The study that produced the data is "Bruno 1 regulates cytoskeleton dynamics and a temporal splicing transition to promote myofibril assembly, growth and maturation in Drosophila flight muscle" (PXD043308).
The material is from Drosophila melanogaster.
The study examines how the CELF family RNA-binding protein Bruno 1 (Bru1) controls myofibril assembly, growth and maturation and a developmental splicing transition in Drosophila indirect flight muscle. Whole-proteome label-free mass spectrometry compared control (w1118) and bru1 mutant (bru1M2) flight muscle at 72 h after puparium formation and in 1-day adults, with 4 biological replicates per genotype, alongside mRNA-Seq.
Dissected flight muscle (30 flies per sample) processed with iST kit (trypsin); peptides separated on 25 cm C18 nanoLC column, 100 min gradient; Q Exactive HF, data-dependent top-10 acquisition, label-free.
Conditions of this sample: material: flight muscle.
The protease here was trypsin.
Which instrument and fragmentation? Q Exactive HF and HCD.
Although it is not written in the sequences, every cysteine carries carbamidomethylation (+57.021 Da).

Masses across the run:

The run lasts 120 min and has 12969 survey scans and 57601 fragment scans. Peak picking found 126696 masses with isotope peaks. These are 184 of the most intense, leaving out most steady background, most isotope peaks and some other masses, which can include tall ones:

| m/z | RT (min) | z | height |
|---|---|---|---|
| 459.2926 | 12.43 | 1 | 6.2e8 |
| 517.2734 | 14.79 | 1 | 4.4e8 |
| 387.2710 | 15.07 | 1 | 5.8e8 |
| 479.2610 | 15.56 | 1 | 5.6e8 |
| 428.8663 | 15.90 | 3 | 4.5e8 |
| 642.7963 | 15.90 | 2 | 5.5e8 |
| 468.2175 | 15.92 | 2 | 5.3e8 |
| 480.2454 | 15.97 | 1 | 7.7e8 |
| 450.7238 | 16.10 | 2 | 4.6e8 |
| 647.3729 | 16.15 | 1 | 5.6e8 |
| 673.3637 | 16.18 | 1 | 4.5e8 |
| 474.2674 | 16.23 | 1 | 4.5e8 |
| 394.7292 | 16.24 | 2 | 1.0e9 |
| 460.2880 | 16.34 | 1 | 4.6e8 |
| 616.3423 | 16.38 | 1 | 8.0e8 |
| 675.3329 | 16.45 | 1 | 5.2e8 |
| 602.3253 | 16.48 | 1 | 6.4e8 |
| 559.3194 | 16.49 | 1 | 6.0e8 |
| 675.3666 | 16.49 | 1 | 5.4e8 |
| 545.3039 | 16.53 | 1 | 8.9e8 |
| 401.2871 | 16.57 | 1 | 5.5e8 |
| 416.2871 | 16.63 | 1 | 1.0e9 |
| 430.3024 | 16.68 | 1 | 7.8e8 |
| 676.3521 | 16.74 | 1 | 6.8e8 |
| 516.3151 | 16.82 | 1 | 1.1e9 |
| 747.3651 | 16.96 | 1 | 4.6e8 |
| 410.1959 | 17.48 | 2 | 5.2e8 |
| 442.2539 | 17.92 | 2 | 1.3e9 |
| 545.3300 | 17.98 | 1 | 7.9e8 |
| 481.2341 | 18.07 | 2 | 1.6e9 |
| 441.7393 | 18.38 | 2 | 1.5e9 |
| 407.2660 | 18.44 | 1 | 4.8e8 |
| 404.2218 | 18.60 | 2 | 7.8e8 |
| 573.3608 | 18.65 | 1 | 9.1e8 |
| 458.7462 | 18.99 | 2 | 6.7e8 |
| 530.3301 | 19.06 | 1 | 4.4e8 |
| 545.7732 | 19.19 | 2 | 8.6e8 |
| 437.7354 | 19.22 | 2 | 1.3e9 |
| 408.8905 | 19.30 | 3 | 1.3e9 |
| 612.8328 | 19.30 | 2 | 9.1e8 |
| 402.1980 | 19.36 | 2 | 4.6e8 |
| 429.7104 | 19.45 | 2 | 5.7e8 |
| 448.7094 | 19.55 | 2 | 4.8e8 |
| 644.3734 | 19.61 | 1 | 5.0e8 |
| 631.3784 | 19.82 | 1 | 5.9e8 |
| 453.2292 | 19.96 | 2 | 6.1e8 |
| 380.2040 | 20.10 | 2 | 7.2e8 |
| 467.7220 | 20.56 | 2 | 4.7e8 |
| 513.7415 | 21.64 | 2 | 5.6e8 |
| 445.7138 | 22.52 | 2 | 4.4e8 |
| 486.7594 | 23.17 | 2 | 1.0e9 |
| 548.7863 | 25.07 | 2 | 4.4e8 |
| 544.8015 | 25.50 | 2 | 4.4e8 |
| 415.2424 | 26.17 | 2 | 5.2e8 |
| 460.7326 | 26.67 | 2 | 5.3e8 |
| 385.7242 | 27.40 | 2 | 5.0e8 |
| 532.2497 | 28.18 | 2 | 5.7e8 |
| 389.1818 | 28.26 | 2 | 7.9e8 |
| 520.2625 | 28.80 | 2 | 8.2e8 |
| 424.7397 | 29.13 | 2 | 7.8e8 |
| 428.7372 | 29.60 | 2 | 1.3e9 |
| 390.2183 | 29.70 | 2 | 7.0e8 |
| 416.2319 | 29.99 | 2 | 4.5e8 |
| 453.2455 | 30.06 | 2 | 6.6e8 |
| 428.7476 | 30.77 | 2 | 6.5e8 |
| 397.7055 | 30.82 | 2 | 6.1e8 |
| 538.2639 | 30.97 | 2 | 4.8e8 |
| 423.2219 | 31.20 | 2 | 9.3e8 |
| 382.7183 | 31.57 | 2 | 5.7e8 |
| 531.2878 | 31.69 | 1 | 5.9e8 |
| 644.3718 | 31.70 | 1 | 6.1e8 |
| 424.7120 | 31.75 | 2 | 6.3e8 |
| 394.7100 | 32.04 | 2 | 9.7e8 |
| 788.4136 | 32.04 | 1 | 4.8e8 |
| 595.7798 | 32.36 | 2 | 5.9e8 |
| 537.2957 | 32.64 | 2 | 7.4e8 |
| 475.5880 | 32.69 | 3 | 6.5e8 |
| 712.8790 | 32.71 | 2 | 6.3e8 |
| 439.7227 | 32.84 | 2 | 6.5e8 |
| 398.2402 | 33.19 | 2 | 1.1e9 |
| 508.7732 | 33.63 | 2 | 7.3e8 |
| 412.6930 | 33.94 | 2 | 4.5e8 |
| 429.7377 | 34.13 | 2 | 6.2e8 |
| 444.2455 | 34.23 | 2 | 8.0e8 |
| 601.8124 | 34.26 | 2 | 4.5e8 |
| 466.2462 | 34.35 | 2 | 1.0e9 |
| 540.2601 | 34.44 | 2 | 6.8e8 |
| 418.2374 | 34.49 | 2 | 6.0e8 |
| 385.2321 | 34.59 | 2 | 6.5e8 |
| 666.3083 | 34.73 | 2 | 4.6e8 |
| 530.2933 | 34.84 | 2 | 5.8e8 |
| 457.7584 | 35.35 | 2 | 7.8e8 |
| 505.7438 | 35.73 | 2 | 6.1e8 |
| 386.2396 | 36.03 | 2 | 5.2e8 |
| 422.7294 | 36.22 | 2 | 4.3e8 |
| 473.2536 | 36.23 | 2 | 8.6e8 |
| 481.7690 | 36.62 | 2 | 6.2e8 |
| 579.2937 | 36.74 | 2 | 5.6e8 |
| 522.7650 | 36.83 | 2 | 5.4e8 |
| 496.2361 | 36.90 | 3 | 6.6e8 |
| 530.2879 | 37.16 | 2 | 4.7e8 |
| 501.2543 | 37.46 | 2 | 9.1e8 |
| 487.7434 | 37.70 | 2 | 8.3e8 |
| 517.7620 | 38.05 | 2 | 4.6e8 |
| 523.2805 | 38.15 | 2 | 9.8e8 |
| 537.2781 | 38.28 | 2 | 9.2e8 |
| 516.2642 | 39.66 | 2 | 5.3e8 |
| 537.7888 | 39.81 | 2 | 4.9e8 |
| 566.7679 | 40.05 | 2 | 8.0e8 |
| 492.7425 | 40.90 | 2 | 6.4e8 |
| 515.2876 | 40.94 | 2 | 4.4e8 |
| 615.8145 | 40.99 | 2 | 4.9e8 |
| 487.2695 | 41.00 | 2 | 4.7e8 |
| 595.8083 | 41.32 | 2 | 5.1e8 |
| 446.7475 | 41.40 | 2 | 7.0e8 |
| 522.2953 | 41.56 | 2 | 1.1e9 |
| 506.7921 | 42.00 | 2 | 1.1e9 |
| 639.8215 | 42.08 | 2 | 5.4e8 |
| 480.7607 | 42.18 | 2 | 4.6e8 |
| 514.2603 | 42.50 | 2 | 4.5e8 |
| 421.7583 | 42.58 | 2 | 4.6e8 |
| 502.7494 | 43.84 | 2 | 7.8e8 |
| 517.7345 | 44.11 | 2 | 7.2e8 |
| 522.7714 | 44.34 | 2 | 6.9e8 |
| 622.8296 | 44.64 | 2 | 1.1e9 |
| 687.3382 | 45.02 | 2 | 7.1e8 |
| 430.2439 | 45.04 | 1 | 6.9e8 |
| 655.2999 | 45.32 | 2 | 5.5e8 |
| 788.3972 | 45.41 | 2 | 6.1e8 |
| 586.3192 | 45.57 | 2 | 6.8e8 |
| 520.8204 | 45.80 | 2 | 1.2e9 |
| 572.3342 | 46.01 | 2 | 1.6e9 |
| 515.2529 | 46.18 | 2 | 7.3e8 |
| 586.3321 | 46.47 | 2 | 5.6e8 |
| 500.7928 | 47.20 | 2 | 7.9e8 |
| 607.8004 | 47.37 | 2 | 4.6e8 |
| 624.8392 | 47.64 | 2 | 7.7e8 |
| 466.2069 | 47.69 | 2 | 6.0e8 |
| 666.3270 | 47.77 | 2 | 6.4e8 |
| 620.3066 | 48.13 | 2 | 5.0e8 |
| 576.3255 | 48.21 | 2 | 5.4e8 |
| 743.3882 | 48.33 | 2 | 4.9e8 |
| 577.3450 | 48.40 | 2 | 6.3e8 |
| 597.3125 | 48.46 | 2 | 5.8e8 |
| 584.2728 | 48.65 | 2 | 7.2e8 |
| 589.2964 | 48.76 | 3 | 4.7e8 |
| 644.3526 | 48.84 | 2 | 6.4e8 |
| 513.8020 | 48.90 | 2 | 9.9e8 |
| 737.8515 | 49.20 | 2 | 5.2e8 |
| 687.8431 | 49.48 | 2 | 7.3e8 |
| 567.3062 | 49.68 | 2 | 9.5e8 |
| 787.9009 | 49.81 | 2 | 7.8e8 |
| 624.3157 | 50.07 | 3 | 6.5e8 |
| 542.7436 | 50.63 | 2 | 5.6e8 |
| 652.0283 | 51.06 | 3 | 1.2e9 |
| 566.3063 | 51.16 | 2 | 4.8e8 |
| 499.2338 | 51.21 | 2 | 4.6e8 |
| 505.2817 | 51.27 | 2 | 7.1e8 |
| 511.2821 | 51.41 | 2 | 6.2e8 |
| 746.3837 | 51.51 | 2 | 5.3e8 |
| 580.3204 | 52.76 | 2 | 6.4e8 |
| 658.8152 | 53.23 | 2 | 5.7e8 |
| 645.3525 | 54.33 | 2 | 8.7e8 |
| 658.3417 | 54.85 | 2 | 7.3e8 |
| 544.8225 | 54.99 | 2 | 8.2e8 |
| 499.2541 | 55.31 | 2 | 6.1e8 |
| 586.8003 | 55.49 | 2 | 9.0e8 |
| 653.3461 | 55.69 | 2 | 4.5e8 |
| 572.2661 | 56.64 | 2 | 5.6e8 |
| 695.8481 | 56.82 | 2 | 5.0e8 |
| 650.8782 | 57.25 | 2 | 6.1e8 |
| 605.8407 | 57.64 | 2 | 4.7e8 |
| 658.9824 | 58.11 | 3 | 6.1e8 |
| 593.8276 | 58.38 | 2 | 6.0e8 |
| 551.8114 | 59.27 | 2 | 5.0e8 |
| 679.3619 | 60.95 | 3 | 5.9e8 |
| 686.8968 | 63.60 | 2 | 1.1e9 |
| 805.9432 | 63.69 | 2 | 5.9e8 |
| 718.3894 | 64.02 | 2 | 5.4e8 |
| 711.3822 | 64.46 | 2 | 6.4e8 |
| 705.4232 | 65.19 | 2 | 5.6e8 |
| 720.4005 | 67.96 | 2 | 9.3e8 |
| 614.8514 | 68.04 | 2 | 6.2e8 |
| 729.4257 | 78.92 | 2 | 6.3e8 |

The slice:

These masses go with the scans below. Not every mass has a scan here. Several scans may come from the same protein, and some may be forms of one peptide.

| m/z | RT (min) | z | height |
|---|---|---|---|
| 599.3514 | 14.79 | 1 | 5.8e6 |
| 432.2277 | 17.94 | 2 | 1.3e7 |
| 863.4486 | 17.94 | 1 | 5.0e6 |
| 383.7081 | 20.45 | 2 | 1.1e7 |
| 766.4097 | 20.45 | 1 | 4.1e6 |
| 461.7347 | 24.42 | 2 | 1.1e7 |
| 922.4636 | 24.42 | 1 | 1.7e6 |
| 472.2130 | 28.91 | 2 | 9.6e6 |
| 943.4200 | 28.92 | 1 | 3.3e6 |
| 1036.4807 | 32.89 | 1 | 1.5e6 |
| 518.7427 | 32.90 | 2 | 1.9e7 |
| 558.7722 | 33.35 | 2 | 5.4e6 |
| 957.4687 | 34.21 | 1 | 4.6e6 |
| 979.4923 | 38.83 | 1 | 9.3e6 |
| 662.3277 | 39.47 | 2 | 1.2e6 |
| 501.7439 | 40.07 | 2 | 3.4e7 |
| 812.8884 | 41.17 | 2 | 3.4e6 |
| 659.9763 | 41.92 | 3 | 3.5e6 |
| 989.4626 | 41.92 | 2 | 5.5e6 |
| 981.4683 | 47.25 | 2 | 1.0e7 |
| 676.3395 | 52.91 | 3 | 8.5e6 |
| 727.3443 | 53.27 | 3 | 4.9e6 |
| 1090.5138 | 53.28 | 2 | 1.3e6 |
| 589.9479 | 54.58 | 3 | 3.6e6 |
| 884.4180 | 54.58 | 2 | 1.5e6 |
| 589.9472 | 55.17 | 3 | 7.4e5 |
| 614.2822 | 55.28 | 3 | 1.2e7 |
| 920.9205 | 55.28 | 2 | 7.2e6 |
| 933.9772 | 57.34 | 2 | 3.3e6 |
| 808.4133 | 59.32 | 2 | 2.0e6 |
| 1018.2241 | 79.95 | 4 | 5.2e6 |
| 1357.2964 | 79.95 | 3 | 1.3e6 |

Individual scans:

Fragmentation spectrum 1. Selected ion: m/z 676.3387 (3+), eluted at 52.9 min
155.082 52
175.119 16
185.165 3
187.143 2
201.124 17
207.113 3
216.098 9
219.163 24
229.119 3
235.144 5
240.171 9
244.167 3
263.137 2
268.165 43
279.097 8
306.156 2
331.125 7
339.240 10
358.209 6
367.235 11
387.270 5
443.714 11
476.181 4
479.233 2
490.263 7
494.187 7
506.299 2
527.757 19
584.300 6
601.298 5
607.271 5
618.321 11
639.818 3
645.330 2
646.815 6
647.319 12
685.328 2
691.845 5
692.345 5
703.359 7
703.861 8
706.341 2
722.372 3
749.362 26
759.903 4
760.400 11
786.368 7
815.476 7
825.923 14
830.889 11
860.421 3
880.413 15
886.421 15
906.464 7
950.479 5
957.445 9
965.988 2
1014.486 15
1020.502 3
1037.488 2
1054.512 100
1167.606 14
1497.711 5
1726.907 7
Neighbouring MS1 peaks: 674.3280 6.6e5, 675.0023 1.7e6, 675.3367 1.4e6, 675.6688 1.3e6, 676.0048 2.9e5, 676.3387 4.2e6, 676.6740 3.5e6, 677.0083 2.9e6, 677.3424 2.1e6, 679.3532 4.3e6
Proposed peptide: PGIVYDSQLPAHMQSIDR (confidence 0.99)
Fragment annotation: 155.082 b2, 175.119 y1, 201.124 internal SI, 216.098 internal SQ, 229.119 internal ID, 235.144 internal VY-CO, 240.171 a3, 263.137 internal VY, 268.165 b3, 279.097 internal YD, 306.156 internal PAH, 331.125 internal DSQ, 339.240 a4, 367.235 b4, 443.714 y7^2+, 479.233 y8^2+, 490.263 y4, 494.187 internal YDSQ, 527.757 y9^2+, 584.300 y10^2+, 601.298 y5-NH3, 618.321 y5, 645.330 b6, 691.845 y12^2+, 692.345 y12^2+ M+1, 749.362 y6, 830.889 y14^2+, 860.421 b8, 886.421 y7, 1037.488 y9-NH3, 1054.512 y9, 1497.711 y13

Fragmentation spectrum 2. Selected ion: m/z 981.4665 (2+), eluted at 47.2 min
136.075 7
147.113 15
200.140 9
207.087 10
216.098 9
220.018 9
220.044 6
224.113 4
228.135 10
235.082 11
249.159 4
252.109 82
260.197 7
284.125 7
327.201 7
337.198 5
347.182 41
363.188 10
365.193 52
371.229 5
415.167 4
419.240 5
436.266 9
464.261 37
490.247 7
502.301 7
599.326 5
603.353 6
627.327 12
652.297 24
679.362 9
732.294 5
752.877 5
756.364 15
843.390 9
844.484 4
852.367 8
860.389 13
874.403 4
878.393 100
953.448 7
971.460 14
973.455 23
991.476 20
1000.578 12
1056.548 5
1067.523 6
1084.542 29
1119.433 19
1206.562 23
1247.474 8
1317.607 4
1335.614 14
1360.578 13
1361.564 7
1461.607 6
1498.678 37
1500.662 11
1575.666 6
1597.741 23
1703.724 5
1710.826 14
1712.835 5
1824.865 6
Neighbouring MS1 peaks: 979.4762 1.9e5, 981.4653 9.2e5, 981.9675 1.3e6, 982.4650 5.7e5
Proposed peptide: HNIVYESQLPEGMTSEK (confidence 0.99)
Fragment annotation: 136.075 Imm-Y, 147.113 y1, 200.140 internal NI-CO, 216.098 internal SQ, 224.113 a2, 228.135 internal NI, 235.082 b2-NH3, 252.109 b2, 284.125 internal PEG, 327.201 internal NIV, 337.198 a3, 347.182 b3-H2O, 363.188 y3, 365.193 b3, 415.167 internal PEGM, 436.266 a4, 464.261 b4, 599.326 a5, 627.327 b5, 652.297 y6, 756.364 b6, 860.389 y8-H2O, 878.393 y8, 953.448 b8-H2O, 971.460 b8, 991.476 y9, 1056.548 a9, 1067.523 b9-NH3, 1084.542 b9, 1206.562 y11, 1317.607 y12-H2O, 1335.614 y12, 1597.741 y14, 1710.826 y15, 1824.865 y16

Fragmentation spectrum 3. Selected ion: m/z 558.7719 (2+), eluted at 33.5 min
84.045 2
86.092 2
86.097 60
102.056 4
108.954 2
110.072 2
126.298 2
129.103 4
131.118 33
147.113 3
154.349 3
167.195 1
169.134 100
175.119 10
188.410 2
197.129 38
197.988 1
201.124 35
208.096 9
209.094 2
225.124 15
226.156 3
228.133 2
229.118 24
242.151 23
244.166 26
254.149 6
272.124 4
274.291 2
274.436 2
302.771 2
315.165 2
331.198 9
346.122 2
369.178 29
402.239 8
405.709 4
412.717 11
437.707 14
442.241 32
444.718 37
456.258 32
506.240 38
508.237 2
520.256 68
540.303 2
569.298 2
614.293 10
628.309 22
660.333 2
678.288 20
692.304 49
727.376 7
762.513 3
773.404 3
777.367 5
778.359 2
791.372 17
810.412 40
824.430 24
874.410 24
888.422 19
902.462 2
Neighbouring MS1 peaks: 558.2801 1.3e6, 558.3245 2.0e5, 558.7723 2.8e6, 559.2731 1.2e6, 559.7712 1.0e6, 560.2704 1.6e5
Proposed peptide: VEPVGDPTM(+15.99)R (confidence 0.99)
Fragment annotation: 84.045 Imm-E-H2O, 102.056 Imm-E, 175.119 y1, 201.124 a2, 229.118 b2, 254.149 internal PVG, 272.124 internal VGD, 369.178 internal PVGD, 412.717 y8-CH4SO^2+, 444.718 y8^2+, 456.258 y4-CH4SO, 520.256 y4, 628.309 y6-CH4SO, 692.304 y6, 727.376 y7-CH4SO, 791.372 y7, 824.430 y8-CH4SO, 888.422 y8

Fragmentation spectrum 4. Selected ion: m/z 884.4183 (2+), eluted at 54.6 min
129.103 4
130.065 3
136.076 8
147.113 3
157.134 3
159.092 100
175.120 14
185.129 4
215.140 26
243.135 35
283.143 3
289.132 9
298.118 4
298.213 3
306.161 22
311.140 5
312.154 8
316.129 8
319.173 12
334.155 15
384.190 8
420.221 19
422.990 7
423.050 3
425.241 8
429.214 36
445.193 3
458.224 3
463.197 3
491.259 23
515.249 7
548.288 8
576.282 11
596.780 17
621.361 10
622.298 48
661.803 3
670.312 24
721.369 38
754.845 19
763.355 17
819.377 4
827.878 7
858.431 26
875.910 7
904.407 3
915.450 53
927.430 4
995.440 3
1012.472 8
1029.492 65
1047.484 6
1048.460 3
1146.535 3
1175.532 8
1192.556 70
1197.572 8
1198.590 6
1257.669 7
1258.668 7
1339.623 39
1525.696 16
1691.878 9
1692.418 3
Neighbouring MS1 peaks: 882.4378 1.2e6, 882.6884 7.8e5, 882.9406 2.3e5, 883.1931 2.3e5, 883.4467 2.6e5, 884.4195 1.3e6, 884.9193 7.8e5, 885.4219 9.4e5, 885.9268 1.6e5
Proposed peptide: IEWFYNGHVMATGSR (confidence 0.99)
Fragment annotation: 136.076 Imm-Y, 159.092 Imm-W, 175.120 y1, 215.140 a2, 243.135 b2, 283.143 internal FY-CO, 298.118 internal EW-H2O, 306.161 internal WF-CO, 311.140 internal FY, 316.129 internal EW, 319.173 y3, 334.155 internal WF, 420.221 y4, 429.214 b3, 458.224 y9^2+, 463.197 internal EWF, 491.259 y5, 515.249 y10^2+, 548.288 a4, 576.282 b4, 596.780 y11^2+, 622.298 y6, 661.803 y12-NH3^2+, 670.312 y12^2+, 721.369 y7, 754.845 y13-NH3^2+, 763.355 y13^2+, 827.878 y14^2+, 858.431 y8, 875.910 precursor-NH3^2+, 915.450 y9, 1012.472 y10-NH3, 1029.492 y10, 1146.535 b9, 1175.532 y11-NH3, 1192.556 y11, 1339.623 y12, 1525.696 y13

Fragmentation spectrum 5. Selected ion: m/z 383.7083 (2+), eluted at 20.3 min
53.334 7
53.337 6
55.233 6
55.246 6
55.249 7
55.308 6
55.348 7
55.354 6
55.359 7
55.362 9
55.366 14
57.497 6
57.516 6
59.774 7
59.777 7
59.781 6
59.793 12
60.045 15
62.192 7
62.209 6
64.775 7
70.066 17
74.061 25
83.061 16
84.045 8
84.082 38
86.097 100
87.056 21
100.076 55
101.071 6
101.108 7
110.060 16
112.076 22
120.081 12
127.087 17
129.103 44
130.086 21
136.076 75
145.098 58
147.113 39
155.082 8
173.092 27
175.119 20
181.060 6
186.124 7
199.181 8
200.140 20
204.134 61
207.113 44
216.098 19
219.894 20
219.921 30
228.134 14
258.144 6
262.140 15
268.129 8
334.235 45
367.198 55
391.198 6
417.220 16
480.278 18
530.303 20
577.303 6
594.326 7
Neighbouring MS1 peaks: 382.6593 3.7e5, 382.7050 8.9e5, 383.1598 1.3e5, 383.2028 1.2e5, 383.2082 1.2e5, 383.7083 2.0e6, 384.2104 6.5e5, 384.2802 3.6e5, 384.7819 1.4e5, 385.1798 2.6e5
Proposed peptide: ATNLYGK (confidence 0.98)
Fragment annotation: 74.061 Imm-T, 84.082 Imm-K-NH3, 86.097 Imm-L/I, 87.056 Imm-N, 101.108 Imm-K, 129.103 y1-H2O, 130.086 y1-NH3, 136.076 Imm-Y, 145.098 a2, 147.113 y1, 155.082 b2-H2O, 173.092 b2, 186.124 y2-H2O, 204.134 y2, 367.198 y3, 391.198 internal NLY, 480.278 y4, 577.303 y5-NH3, 594.326 y5

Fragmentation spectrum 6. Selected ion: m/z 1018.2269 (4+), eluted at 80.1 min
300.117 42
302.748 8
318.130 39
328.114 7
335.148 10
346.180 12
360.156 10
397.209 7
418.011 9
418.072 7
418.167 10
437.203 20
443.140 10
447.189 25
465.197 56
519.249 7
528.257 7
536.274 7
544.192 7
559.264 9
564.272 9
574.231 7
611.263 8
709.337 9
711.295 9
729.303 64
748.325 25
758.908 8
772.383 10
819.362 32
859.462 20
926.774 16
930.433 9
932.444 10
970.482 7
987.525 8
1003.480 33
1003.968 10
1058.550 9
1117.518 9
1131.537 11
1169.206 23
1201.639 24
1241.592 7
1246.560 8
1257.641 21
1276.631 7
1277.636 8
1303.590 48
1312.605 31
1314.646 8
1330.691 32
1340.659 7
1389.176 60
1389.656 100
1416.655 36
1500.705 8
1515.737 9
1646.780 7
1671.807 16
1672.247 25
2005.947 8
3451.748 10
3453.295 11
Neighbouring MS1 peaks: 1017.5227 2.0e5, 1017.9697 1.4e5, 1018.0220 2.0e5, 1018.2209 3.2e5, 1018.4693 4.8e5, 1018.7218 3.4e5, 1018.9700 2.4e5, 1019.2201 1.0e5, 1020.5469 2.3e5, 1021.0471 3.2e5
Proposed peptide: STEFVPDDDTGKPPEFITSPFDMVIGENALAHFECR with an M+1 precursor (confidence 0.90)
Fragment annotation: 300.117 b3-H2O, 318.130 b3, 328.114 internal PDD, 335.148 y2, 360.156 internal PFD, 437.203 a4, 443.140 internal PDDD, 447.189 b4-H2O, 465.197 b4, 536.274 a5, 544.192 internal PDDDT, 559.264 y9^2+, 564.272 b5, 611.263 y4, 748.325 y5, 819.362 y6, 932.444 y7, 1003.480 y8, 1117.518 y9, 1169.206 y31^3+, 1246.560 y10, 1303.590 y11, 1389.176 y24^2+, 1416.655 y12, 1515.737 y13, 1646.780 y14, 2005.947 y17

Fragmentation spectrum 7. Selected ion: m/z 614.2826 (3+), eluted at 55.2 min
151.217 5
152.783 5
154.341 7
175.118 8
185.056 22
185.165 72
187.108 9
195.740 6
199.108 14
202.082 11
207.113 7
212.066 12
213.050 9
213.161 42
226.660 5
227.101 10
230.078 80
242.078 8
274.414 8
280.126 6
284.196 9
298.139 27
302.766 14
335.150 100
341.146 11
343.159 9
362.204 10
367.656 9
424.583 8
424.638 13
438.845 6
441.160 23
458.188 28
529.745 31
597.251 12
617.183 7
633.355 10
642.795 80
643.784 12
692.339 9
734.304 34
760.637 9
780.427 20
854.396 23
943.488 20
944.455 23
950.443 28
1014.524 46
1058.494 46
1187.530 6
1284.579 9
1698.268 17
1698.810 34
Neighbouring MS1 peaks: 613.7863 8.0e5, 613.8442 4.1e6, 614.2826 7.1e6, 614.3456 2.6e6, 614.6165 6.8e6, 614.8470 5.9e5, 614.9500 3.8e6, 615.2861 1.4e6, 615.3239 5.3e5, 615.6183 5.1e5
Proposed peptide: DNLDVPEGGPIHFDCR (confidence 0.99)
Fragment annotation: 175.118 y1, 199.108 internal PE-CO, 202.082 a2, 212.066 b2-H2O, 213.050 b2-NH3, 227.101 internal PE, 230.078 b2, 335.150 y2, 341.146 internal PEGG, 343.159 b3, 367.656 y5^2+, 441.160 b4-NH3, 458.188 b4, 529.745 y9^2+, 597.251 y4, 642.795 y11^2+, 692.339 y12^2+, 734.304 y5, 854.396 y15-H2O^2+, 944.455 y7, 1058.494 y9, 1187.530 y10, 1284.579 y11
Apparently also in the isolation window: VIAYFATVGASK [z=2] - 213.161 b2, 284.196 b3, 362.204 y4, 633.355 y7, 780.427 y8, 943.488 y9, 1014.524 y10

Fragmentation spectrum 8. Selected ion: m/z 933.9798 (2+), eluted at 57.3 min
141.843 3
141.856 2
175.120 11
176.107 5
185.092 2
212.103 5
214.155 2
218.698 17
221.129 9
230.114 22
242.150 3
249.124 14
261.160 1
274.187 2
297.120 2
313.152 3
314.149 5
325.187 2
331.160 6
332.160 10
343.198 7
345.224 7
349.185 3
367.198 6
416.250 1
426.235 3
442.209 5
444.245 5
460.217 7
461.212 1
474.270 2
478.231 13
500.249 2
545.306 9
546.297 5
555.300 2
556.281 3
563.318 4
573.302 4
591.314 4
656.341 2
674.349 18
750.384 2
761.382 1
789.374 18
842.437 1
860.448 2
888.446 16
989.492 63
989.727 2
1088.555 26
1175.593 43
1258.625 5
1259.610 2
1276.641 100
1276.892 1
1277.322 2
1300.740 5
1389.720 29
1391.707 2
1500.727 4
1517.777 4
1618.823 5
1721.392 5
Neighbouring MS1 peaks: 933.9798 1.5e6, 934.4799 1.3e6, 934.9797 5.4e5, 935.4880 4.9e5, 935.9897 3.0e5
Proposed peptide: FTTQITSVTVDEAEAVR (confidence 0.99)
Fragment annotation: 175.120 y1, 212.103 internal TQ-H2O, 214.155 internal QI-CO, 221.129 a2, 230.114 internal TQ, 242.150 internal QI, 249.124 b2, 274.187 y2, 313.152 internal TTQ-H2O, 325.187 internal TQI-H2O, 331.160 internal TTQ, 332.160 b3-H2O, 343.198 internal TQI, 345.224 y3, 444.245 internal TTQI, 460.217 b4-H2O, 474.270 y4, 478.231 b4, 545.306 y5, 563.318 a5, 573.302 b5-H2O, 591.314 b5, 656.341 y6-H2O, 674.349 y6, 750.384 y14-H2O^2+, 761.382 b7-H2O, 789.374 y7, 860.448 y16^2+, 888.446 y8, 989.492 y9, 1088.555 y10, 1175.593 y11, 1258.625 y12-H2O, 1259.610 y12-NH3, 1276.641 y12, 1389.720 y13, 1517.777 y14, 1618.823 y15

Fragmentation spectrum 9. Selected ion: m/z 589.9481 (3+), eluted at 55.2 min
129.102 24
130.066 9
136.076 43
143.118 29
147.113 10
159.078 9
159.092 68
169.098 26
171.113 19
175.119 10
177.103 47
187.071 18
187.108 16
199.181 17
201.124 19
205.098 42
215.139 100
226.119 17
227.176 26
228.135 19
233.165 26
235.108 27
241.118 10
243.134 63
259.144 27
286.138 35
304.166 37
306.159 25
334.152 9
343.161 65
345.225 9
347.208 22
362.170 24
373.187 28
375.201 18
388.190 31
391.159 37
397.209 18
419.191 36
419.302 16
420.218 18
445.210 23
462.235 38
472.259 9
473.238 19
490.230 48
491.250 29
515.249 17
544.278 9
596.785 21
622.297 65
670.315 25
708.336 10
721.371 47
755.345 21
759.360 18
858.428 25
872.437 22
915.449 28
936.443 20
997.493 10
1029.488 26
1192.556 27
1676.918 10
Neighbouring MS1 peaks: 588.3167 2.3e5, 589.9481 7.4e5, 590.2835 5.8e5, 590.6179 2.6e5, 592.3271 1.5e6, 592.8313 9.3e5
Same neutral mass as scan 4, at another charge. The peaks in common include scan 4's y7, y8, y9, y10, y10^2+, y11, y11^2+ and y12^2+.
Proposed peptide: IEWFYNGHVMATGSR (confidence 0.99)
Fragment annotation: 136.076 Imm-Y, 159.092 Imm-W, 175.119 y1, 215.139 a2, 243.134 b2, 420.218 y4, 515.249 y10^2+, 596.785 y11^2+, 622.297 y6, 670.315 y12^2+, 721.371 y7, 858.428 y8, 915.449 y9, 1029.488 y10, 1192.556 y11

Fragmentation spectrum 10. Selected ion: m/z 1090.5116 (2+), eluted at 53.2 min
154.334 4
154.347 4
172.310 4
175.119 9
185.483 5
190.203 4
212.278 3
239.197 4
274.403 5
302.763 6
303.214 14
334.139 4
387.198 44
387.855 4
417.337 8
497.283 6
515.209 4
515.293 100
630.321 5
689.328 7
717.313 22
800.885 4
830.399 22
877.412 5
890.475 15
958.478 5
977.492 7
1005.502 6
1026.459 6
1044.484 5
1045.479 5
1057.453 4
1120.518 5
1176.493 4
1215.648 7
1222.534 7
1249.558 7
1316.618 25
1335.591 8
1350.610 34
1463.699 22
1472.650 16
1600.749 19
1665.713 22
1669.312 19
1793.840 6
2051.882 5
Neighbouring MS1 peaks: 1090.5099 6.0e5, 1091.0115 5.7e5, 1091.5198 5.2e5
Proposed peptide: YTSEVHLTEDDLFDPDRK (confidence 0.99)
Fragment annotation: 303.214 y2, 334.139 b3-H2O, 497.283 y4-H2O, 515.293 y4, 630.321 y5, 689.328 a6, 717.313 b6, 800.885 y13^2+, 830.399 b7, 890.475 y7, 1005.502 y8, 1120.518 y9, 1249.558 y10, 1350.610 y11, 1463.699 y12, 1600.749 y13, 1665.713 b14

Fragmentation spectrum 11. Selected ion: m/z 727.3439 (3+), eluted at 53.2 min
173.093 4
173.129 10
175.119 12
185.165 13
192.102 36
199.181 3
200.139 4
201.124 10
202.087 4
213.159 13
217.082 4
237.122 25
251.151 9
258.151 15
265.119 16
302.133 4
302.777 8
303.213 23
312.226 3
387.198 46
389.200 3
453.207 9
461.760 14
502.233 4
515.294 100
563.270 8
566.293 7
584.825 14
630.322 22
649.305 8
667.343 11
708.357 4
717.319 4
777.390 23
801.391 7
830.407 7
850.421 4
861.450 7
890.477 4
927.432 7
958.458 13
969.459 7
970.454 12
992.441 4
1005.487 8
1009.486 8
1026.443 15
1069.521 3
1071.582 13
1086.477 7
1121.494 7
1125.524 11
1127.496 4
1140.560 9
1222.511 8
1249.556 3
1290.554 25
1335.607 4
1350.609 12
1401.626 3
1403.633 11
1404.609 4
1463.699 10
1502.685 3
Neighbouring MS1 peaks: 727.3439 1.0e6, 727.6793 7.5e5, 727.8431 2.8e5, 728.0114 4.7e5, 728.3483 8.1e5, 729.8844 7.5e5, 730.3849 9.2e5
The same neutral mass as scan 10, in a different charge state and at about the same time. The peaks in common include scan 10's y2, y4, y5, y7, y8, y10, y11 and y12.
Proposed peptide: YTSEVHLTEDDLFDPDRK (confidence 0.99)
Fragment annotation: 217.082 internal SE, 237.122 a2, 251.151 internal HL, 258.151 y4^2+, 265.119 b2, 303.213 y2, 389.200 y6^2+, 453.207 internal SEVH, 515.294 y4, 630.322 y5, 717.319 b6, 777.390 y6, 830.407 b7, 850.421 y14^2+, 890.477 y7, 958.458 y16^2+, 1005.487 y8, 1249.556 y10, 1290.554 b11, 1350.609 y11, 1403.633 b12, 1463.699 y12

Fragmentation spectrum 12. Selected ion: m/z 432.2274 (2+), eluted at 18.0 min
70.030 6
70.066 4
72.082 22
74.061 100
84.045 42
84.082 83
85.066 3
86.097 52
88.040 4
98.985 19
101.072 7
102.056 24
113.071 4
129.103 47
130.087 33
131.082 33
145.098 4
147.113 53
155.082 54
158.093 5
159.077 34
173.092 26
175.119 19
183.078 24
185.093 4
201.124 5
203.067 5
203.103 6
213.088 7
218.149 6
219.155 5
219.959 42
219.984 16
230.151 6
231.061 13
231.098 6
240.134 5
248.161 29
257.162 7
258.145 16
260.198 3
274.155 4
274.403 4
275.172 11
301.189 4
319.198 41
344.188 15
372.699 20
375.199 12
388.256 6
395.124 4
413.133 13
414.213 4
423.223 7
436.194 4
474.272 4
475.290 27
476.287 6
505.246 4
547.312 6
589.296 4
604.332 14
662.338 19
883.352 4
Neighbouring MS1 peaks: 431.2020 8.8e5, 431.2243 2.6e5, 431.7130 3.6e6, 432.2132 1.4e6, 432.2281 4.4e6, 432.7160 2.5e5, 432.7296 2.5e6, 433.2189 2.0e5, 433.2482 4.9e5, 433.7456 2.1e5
Proposed peptide: TGTESLQK (confidence 0.99)
Fragment annotation: 74.061 a1, 84.045 Imm-E-H2O, 84.082 Imm-K-NH3, 86.097 Imm-L/I, 101.072 Imm-Q, 102.056 Imm-E, 129.103 y1-H2O, 130.087 y1-NH3, 131.082 a2, 147.113 y1, 159.077 b2, 257.162 y2-H2O, 258.145 y2-NH3, 275.172 y2, 344.188 y6-H2O^2+, 372.699 y7-H2O^2+, 388.256 y3, 423.223 precursor-H2O^2+, 475.290 y4, 604.332 y5

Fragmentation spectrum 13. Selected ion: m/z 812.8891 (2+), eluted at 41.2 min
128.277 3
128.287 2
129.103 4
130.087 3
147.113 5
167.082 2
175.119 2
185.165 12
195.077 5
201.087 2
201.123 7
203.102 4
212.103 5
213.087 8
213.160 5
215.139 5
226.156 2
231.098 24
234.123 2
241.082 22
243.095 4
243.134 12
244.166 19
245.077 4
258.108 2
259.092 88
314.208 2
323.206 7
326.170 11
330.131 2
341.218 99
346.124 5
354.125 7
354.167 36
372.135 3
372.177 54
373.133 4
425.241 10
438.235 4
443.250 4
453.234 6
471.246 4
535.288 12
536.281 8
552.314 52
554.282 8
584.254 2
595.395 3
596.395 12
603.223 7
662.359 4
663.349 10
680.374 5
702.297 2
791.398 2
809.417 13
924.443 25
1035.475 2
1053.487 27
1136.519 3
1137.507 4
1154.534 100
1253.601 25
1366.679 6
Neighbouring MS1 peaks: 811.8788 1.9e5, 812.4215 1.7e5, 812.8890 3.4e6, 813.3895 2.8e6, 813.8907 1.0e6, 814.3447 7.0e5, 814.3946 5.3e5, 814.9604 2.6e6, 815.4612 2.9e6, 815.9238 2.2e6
Proposed peptide: EELVTEDEQPNPPK (confidence 0.99)
Fragment annotation: 129.103 y1-H2O, 130.087 y1-NH3, 147.113 y1, 185.165 internal LV-CO, 201.123 internal VT, 212.103 internal PN, 213.160 internal LV, 215.139 internal EL-CO, 226.156 y2-H2O, 231.098 a2, 241.082 b2-H2O, 243.134 internal EL, 244.166 y2, 245.077 internal ED, 258.108 internal EQ, 259.092 b2, 314.208 internal LVT, 323.206 y3-H2O, 341.218 y3, 346.124 internal TED, 354.167 b3-H2O, 372.177 b3, 373.133 internal DEQ, 438.235 y4-NH3, 443.250 a4, 453.234 b4-H2O, 471.246 b4, 535.288 y5-NH3, 552.314 y5, 554.282 b5-H2O, 663.349 y6-NH3, 680.374 y6, 791.398 y7-H2O, 809.417 y7, 924.443 y8, 1035.475 y9-H2O, 1053.487 y9, 1136.519 y10-H2O, 1137.507 y10-NH3, 1154.534 y10, 1253.601 y11, 1366.679 y12

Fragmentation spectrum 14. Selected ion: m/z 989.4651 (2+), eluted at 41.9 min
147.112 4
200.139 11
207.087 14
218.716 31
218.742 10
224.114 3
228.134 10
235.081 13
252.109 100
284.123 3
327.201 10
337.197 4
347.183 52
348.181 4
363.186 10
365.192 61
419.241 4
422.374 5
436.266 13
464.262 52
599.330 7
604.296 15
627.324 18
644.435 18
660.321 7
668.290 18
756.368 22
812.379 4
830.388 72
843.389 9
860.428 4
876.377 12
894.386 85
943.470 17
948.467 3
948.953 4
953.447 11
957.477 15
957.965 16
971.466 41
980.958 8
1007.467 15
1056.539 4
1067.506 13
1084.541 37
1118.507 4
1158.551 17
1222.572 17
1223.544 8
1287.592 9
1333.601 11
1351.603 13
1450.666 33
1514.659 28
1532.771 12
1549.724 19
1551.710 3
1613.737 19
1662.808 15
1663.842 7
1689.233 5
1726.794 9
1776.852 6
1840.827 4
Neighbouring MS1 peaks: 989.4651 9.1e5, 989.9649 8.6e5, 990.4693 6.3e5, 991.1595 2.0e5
Relative to scan 2, this peptide measures about 16.00 Da heavier. Recurring here: scan 2's b3, b4, b5, b6, b8, b9, y1 and y3. Moved by the same mass: that scan's y6 to 668.290, y8 to 894.386, y9 to 1007.467, y11 to 1222.572, y12 to 1351.603.
Proposed peptide: HNIVYESQLPEGM(+15.99)TSEK (confidence 0.99)
Fragment annotation: 147.112 y1, 200.139 internal NI-CO, 224.114 a2, 228.134 internal NI, 235.081 b2-NH3, 252.109 b2, 284.123 internal PEG, 327.201 internal NIV, 337.197 a3, 347.183 b3-H2O, 363.186 y3, 365.192 b3, 436.266 a4, 464.262 b4, 599.330 a5, 604.296 y6-CH4SO, 627.324 b5, 668.290 y6, 756.368 b6, 830.388 y8-CH4SO, 843.389 b7, 876.377 y8-H2O, 894.386 y8, 943.470 y9-CH4SO, 953.447 b8-H2O, 971.466 b8, 980.958 precursor-NH3^2+, 1007.467 y9, 1056.539 a9, 1067.506 b9-NH3, 1084.541 b9, 1118.507 y10-NH3, 1222.572 y11, 1333.601 y12-H2O, 1351.603 y12, 1450.666 y13-CH4SO, 1514.659 y13, 1613.737 y14, 1662.808 y15-CH4SO, 1726.794 y15, 1776.852 y16-CH4SO

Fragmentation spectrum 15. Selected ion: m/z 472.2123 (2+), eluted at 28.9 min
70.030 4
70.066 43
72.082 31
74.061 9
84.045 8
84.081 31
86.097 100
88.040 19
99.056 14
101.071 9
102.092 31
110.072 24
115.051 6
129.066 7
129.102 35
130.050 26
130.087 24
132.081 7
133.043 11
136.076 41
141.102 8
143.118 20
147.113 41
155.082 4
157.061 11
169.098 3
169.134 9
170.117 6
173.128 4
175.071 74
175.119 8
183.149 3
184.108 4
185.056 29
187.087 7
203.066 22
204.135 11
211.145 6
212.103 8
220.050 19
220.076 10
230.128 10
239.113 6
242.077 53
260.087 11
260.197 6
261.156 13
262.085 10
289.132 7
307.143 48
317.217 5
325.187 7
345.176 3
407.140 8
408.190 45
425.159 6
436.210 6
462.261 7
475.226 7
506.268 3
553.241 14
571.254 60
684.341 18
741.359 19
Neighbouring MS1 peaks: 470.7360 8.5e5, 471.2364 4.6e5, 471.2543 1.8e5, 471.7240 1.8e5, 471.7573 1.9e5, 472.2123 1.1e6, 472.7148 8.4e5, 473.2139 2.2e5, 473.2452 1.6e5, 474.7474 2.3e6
Proposed peptide: DSGLYTCK (confidence 0.99)
Fragment annotation: 74.061 Imm-T, 84.081 Imm-K-NH3, 86.097 Imm-L/I, 88.040 a1, 129.102 y1-H2O, 130.087 y1-NH3, 133.043 Imm-C(cam), 136.076 Imm-Y, 147.113 y1, 175.071 a2, 185.056 b2-H2O, 203.066 b2, 242.077 b3-H2O, 260.087 b3, 262.085 internal TC, 289.132 y2-H2O, 307.143 y2, 408.190 y3, 553.241 y4-H2O, 571.254 y4, 684.341 y5, 741.359 y6

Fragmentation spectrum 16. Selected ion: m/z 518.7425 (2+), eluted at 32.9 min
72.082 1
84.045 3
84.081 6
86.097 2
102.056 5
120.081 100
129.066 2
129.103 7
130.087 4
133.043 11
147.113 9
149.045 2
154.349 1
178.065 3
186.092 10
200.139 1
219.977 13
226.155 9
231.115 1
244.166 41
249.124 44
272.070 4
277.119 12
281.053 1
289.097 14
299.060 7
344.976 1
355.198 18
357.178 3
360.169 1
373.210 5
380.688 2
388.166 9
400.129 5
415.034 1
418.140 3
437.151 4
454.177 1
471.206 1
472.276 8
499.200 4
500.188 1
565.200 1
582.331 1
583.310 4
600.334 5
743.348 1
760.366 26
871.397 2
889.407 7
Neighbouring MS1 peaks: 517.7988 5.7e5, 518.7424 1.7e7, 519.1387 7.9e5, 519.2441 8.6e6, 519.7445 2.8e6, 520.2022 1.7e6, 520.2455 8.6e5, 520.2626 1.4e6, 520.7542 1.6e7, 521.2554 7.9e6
Proposed peptide: FECQVEPK (confidence 0.99)
Fragment annotation: 72.082 Imm-V, 84.045 Imm-E-H2O, 84.081 Imm-K-NH3, 102.056 Imm-E, 120.081 Imm-F, 129.103 y1-H2O, 130.087 y1-NH3, 133.043 Imm-C(cam), 147.113 y1, 226.155 y2-H2O, 244.166 y2, 249.124 a2, 277.119 b2, 289.097 internal CQ, 355.198 y3-H2O, 357.178 internal QVE, 373.210 y3, 380.688 y6^2+, 388.166 internal CQV, 400.129 internal ECQ-H2O, 418.140 internal ECQ, 437.151 b3, 472.276 y4, 582.331 y5-H2O, 583.310 y5-NH3, 600.334 y5, 743.348 y6-NH3, 760.366 y6, 871.397 y7-H2O, 889.407 y7

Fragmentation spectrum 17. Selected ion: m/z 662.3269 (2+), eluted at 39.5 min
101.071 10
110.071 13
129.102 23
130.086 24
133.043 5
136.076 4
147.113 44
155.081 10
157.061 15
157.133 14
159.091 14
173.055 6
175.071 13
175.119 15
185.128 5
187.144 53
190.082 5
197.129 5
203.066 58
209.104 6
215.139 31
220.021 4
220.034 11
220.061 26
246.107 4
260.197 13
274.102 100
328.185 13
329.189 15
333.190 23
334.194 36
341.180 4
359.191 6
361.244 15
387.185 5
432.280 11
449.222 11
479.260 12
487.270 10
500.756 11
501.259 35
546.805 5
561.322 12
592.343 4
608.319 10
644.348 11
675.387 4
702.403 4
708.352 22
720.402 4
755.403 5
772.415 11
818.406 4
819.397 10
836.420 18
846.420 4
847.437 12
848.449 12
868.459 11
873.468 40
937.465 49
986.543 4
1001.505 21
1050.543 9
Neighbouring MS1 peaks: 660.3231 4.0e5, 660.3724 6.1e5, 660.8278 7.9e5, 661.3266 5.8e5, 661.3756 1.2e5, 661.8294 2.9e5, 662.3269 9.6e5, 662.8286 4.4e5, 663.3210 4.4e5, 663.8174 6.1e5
Proposed peptide: SDALTQM(+15.99)EATIK (confidence 0.99)
Fragment annotation: 101.071 Imm-Q, 129.102 y1-H2O, 130.086 y1-NH3, 147.113 y1, 157.133 internal AL-CO, 175.071 a2, 185.128 internal AL, 187.144 internal LT-CO, 197.129 internal LT-H2O, 203.066 b2, 215.139 internal LT, 246.107 a3, 260.197 y2, 274.102 b3, 359.191 a4, 361.244 y3, 387.185 b4, 432.280 y4, 561.322 y5, 708.352 y6, 772.415 y7-CH4SO, 818.406 y7-H2O, 819.397 y7-NH3, 836.420 y7, 873.468 y8-CH4SO, 937.465 y8, 986.543 y9-CH4SO, 1050.543 y9

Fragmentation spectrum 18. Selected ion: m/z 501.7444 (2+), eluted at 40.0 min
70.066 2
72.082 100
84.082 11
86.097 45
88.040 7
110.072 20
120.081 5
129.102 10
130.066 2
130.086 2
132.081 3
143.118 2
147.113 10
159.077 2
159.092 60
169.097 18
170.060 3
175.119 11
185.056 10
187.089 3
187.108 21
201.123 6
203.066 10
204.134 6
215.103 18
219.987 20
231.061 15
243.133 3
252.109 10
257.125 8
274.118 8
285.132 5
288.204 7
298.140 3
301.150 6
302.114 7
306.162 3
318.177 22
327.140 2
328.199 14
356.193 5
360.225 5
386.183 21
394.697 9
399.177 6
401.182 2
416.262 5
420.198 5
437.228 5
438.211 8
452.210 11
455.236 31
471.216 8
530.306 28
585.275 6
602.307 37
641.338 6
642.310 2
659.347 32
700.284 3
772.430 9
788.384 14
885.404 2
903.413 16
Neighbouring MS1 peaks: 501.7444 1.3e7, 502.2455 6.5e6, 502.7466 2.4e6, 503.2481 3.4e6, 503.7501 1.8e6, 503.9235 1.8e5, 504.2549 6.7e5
Proposed peptide: VDWFHNGK (confidence 0.99)
Fragment annotation: 72.082 Imm-V, 84.082 Imm-K-NH3, 88.040 Imm-D, 110.072 Imm-H, 120.081 Imm-F, 129.102 y1-H2O, 130.086 y1-NH3, 147.113 y1, 159.092 Imm-W, 187.108 a2, 204.134 y2, 215.103 b2, 252.109 internal HN, 274.118 internal DW-CO, 301.150 y3-NH3, 302.114 internal DW, 318.177 y3, 386.183 y6-NH3^2+, 394.697 y6^2+, 399.177 internal FHN, 401.182 b3, 437.228 y4-H2O, 438.211 y4-NH3, 452.210 y7^2+, 455.236 y4, 471.216 internal WFH, 585.275 y5-NH3, 602.307 y5, 788.384 y6, 885.404 y7-H2O, 903.413 y7
Apparently also in the isolation window: NDLENQLR [z=2] - 175.119 y1, 288.204 y2, 416.262 y3, 530.306 y4, 659.347 y5, 772.430 y6

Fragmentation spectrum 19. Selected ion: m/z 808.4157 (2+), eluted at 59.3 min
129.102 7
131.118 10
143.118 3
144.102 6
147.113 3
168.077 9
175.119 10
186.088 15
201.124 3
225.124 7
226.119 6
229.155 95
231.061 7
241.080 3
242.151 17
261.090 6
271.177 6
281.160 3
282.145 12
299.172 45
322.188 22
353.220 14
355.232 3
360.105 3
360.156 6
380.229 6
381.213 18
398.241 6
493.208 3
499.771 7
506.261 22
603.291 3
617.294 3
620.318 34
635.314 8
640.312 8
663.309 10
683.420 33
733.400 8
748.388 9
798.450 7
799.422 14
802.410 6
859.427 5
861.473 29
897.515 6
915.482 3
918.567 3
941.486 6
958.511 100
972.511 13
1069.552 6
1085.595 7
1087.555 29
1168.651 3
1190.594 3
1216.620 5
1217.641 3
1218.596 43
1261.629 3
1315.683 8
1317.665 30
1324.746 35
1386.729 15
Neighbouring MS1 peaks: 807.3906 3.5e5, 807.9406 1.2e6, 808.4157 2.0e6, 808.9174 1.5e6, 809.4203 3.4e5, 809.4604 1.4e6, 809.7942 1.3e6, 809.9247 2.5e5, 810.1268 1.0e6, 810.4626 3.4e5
Proposed peptide: QGIVMEPQLPSNFR (confidence 0.99)
Fragment annotation: 168.077 b2-H2O, 175.119 y1, 186.088 b2, 226.119 internal PQ, 242.151 internal QL, 261.090 internal ME, 271.177 a3, 281.160 b3-H2O, 282.145 b3-NH3, 299.172 b3, 322.188 y2, 380.229 b4-H2O, 381.213 b4-NH3, 398.241 b4, 603.291 y5-NH3, 620.318 y5, 640.312 b6-H2O, 733.400 y6, 941.486 y8-NH3, 958.511 y8, 1069.552 y9-H2O, 1087.555 y9, 1218.596 y10, 1317.665 y11

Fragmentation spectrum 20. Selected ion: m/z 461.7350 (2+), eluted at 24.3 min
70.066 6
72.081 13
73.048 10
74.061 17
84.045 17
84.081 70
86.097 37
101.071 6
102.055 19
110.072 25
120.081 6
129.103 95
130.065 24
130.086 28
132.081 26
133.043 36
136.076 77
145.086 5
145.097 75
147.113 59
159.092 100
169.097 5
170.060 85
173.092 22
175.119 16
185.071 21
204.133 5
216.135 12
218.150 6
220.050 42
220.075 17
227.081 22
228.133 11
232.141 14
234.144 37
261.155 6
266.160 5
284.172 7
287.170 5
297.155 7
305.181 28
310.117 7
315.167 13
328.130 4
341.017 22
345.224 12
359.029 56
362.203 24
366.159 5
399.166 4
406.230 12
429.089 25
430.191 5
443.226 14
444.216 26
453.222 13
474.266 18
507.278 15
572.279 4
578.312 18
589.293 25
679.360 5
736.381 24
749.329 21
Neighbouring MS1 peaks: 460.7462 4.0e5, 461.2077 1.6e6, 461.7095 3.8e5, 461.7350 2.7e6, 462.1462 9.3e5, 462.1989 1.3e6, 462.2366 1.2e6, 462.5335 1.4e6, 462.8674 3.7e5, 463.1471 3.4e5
Proposed peptide: WGTATTSAK (confidence 0.99)
Fragment annotation: 74.061 Imm-T, 84.081 Imm-K-NH3, 129.103 y1-H2O, 130.086 y1-NH3, 147.113 y1, 159.092 Imm-W, 218.150 y2, 287.170 y3-H2O, 305.181 y3, 406.230 y4, 453.222 precursor-NH3^2+, 507.278 y5, 578.312 y6, 679.360 y7, 736.381 y8

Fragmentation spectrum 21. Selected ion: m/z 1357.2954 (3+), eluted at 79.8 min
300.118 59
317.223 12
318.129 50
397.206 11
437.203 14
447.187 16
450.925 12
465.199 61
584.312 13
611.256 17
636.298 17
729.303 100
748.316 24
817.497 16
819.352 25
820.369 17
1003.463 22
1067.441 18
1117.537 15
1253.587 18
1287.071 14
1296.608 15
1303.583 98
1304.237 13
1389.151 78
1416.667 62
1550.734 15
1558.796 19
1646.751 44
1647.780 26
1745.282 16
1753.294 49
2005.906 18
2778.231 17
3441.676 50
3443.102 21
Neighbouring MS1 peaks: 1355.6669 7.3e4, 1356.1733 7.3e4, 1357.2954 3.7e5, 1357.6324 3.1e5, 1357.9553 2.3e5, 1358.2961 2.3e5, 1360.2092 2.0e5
Proposed peptide: STEFVPDDDTGKPPEFITSPFDMVIGENALAHFECR with an M+1 precursor (confidence 0.90)
Fragment annotation: 300.118 b3-H2O, 318.129 b3, 437.203 a4, 447.187 b4-H2O, 465.199 b4, 611.256 y4, 748.316 y5, 819.352 y6, 1003.463 y8, 1117.537 y9, 1303.583 y11, 1389.151 y24^2+, 1416.667 y12, 1646.751 y14, 1753.294 y31^2+, 2005.906 y17

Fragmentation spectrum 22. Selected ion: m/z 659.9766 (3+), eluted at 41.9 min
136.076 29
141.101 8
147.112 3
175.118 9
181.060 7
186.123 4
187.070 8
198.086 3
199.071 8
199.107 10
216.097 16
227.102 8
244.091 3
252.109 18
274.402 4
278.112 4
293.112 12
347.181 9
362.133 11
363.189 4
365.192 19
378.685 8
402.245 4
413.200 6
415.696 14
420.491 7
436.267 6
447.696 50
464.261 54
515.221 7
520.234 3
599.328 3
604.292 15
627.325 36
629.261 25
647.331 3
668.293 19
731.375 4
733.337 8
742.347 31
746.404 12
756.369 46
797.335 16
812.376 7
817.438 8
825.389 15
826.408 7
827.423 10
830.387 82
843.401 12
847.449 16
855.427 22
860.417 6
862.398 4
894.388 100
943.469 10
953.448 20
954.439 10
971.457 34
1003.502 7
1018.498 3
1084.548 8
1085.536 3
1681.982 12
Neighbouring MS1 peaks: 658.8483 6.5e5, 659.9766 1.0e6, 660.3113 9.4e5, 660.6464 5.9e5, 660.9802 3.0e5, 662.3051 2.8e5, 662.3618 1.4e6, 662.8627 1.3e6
Same neutral mass as scan 14, in a different charge state and at about the same time. The peaks in common include scan 14's b6, b7, b8, b9, y1, y3, y6 and y8.
Proposed peptide: HNIVYESQLPEGM(+15.99)TSEK (confidence 0.99)
Fragment annotation: 136.076 Imm-Y, 147.112 y1, 187.070 internal EG, 198.086 internal SQ-H2O, 199.107 internal PE-CO, 216.097 internal SQ, 227.102 internal PE, 252.109 b2, 293.112 internal YE, 347.181 b3-H2O, 363.189 y3, 365.192 b3, 378.685 b6^2+, 413.200 b7-H2O^2+, 415.696 y8-CH4SO^2+, 436.267 a4, 447.696 y8^2+, 464.261 b4, 599.328 a5, 604.292 y6-CH4SO, 627.325 b5, 668.293 y6, 733.337 y7-CH4SO, 756.369 b6, 797.335 y7, 825.389 b7-H2O, 830.387 y8-CH4SO, 843.401 b7, 894.388 y8, 943.469 a8, 953.448 b8-H2O, 954.439 b8-NH3, 971.457 b8, 1084.548 b9

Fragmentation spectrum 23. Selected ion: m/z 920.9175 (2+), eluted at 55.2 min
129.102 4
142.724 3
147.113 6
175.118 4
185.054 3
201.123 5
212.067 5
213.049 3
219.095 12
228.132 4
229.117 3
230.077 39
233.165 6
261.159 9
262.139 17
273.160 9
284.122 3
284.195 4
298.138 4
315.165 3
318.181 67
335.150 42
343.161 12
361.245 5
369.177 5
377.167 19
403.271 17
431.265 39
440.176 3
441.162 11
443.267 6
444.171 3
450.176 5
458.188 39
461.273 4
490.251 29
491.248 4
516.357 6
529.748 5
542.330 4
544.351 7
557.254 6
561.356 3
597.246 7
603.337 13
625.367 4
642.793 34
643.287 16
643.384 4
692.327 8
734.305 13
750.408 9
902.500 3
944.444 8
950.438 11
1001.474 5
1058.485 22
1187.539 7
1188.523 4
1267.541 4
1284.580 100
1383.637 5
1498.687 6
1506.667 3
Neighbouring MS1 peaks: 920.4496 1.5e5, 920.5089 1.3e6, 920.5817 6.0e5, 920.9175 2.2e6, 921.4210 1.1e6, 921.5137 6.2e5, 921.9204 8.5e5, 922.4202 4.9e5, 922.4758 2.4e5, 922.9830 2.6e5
Same neutral mass as scan 7, in a different charge state and at about the same time. Shared peaks include that scan's y5, y7, y9, y9^2+, y10, y11, y11^2+ and y12^2+.
Proposed peptide: DNLDVPEGGPIHFDCR (confidence 0.99)
Fragment annotation: 175.118 y1, 201.123 internal LD-CO, 212.067 b2-H2O, 213.049 b2-NH3, 228.132 internal NL, 229.117 internal LD, 230.077 b2, 284.122 internal PEG, 315.165 a3, 335.150 y2, 343.161 b3, 440.176 b4-H2O, 441.162 b4-NH3, 450.176 y3, 458.188 b4, 529.748 y9^2+, 557.254 b5, 597.246 y4, 642.793 y11^2+, 692.327 y12^2+, 734.305 y5, 944.444 y7, 1001.474 y8, 1058.485 y9, 1187.539 y10, 1267.541 y11-NH3, 1284.580 y11, 1383.637 y12, 1498.687 y13

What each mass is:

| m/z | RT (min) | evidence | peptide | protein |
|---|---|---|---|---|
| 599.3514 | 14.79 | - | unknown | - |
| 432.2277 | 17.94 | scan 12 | TGTESLQK | sls |
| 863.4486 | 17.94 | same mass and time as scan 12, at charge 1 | TGTESLQK | sls |
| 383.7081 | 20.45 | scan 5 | ATNLYGK | sls |
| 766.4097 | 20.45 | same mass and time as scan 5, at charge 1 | ATNLYGK | sls |
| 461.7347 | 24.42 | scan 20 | WGTATTSAK | sls |
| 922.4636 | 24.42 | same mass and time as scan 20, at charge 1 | WGTATTSAK | sls |
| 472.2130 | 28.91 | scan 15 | DSGLYTCK | sls |
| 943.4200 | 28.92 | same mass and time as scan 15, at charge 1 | DSGLYTCK | sls |
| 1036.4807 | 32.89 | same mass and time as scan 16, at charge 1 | FECQVEPK | sls |
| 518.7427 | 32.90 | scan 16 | FECQVEPK | sls |
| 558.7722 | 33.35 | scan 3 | VEPVGDPTM(+15.99)R | sls |
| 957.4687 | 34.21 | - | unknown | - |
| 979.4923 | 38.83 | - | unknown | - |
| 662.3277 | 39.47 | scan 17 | SDALTQM(+15.99)EATIK | sls |
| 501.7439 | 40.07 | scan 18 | VDWFHNGK | sls |
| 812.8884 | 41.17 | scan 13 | EELVTEDEQPNPPK | sls |
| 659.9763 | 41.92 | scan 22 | HNIVYESQLPEGM(+15.99)TSEK | sls |
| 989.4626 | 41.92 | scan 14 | HNIVYESQLPEGM(+15.99)TSEK | sls |
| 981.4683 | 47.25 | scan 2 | HNIVYESQLPEGMTSEK | sls |
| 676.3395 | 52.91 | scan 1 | PGIVYDSQLPAHMQSIDR | sls |
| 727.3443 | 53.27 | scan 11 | YTSEVHLTEDDLFDPDRK | sls |
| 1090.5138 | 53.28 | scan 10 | YTSEVHLTEDDLFDPDRK | sls |
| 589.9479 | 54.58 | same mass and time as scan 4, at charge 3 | IEWFYNGHVMATGSR | sls |
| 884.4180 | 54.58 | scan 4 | IEWFYNGHVMATGSR | sls |
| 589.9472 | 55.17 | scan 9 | IEWFYNGHVMATGSR | sls |
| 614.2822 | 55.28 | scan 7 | DNLDVPEGGPIHFDCR | sls |
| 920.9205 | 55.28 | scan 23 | DNLDVPEGGPIHFDCR | sls |
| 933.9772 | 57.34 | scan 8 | FTTQITSVTVDEAEAVR | sls |
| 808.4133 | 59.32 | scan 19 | QGIVMEPQLPSNFR | sls |
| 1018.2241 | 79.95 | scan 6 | STEFVPDDDTGKPPEFITSPFDMVIGENALAHFECR with an M+1 precursor | sls |
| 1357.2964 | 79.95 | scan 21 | STEFVPDDDTGKPPEFITSPFDMVIGENALAHFECR with an M+1 precursor | sls |

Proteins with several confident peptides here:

- Scans 1, 2, 3, 4, 5, 6, 7, 8, 9, 10, 11, 12, 13, 14, 15, 16, 17, 18, 19, 20, 21, 22 and 23: 17 peptides of Titin (sls, Q9I7U4). These scans cover residues 3526-3561, 3572-3579, 3607-3614, 3634-3655, 3664-3677, 3684-3724, 3757-3765, 3772-3788, 3813-3837, 3921-3932, 3934-3951, 4031-4037 and 4050-4067 of its 18141 residues.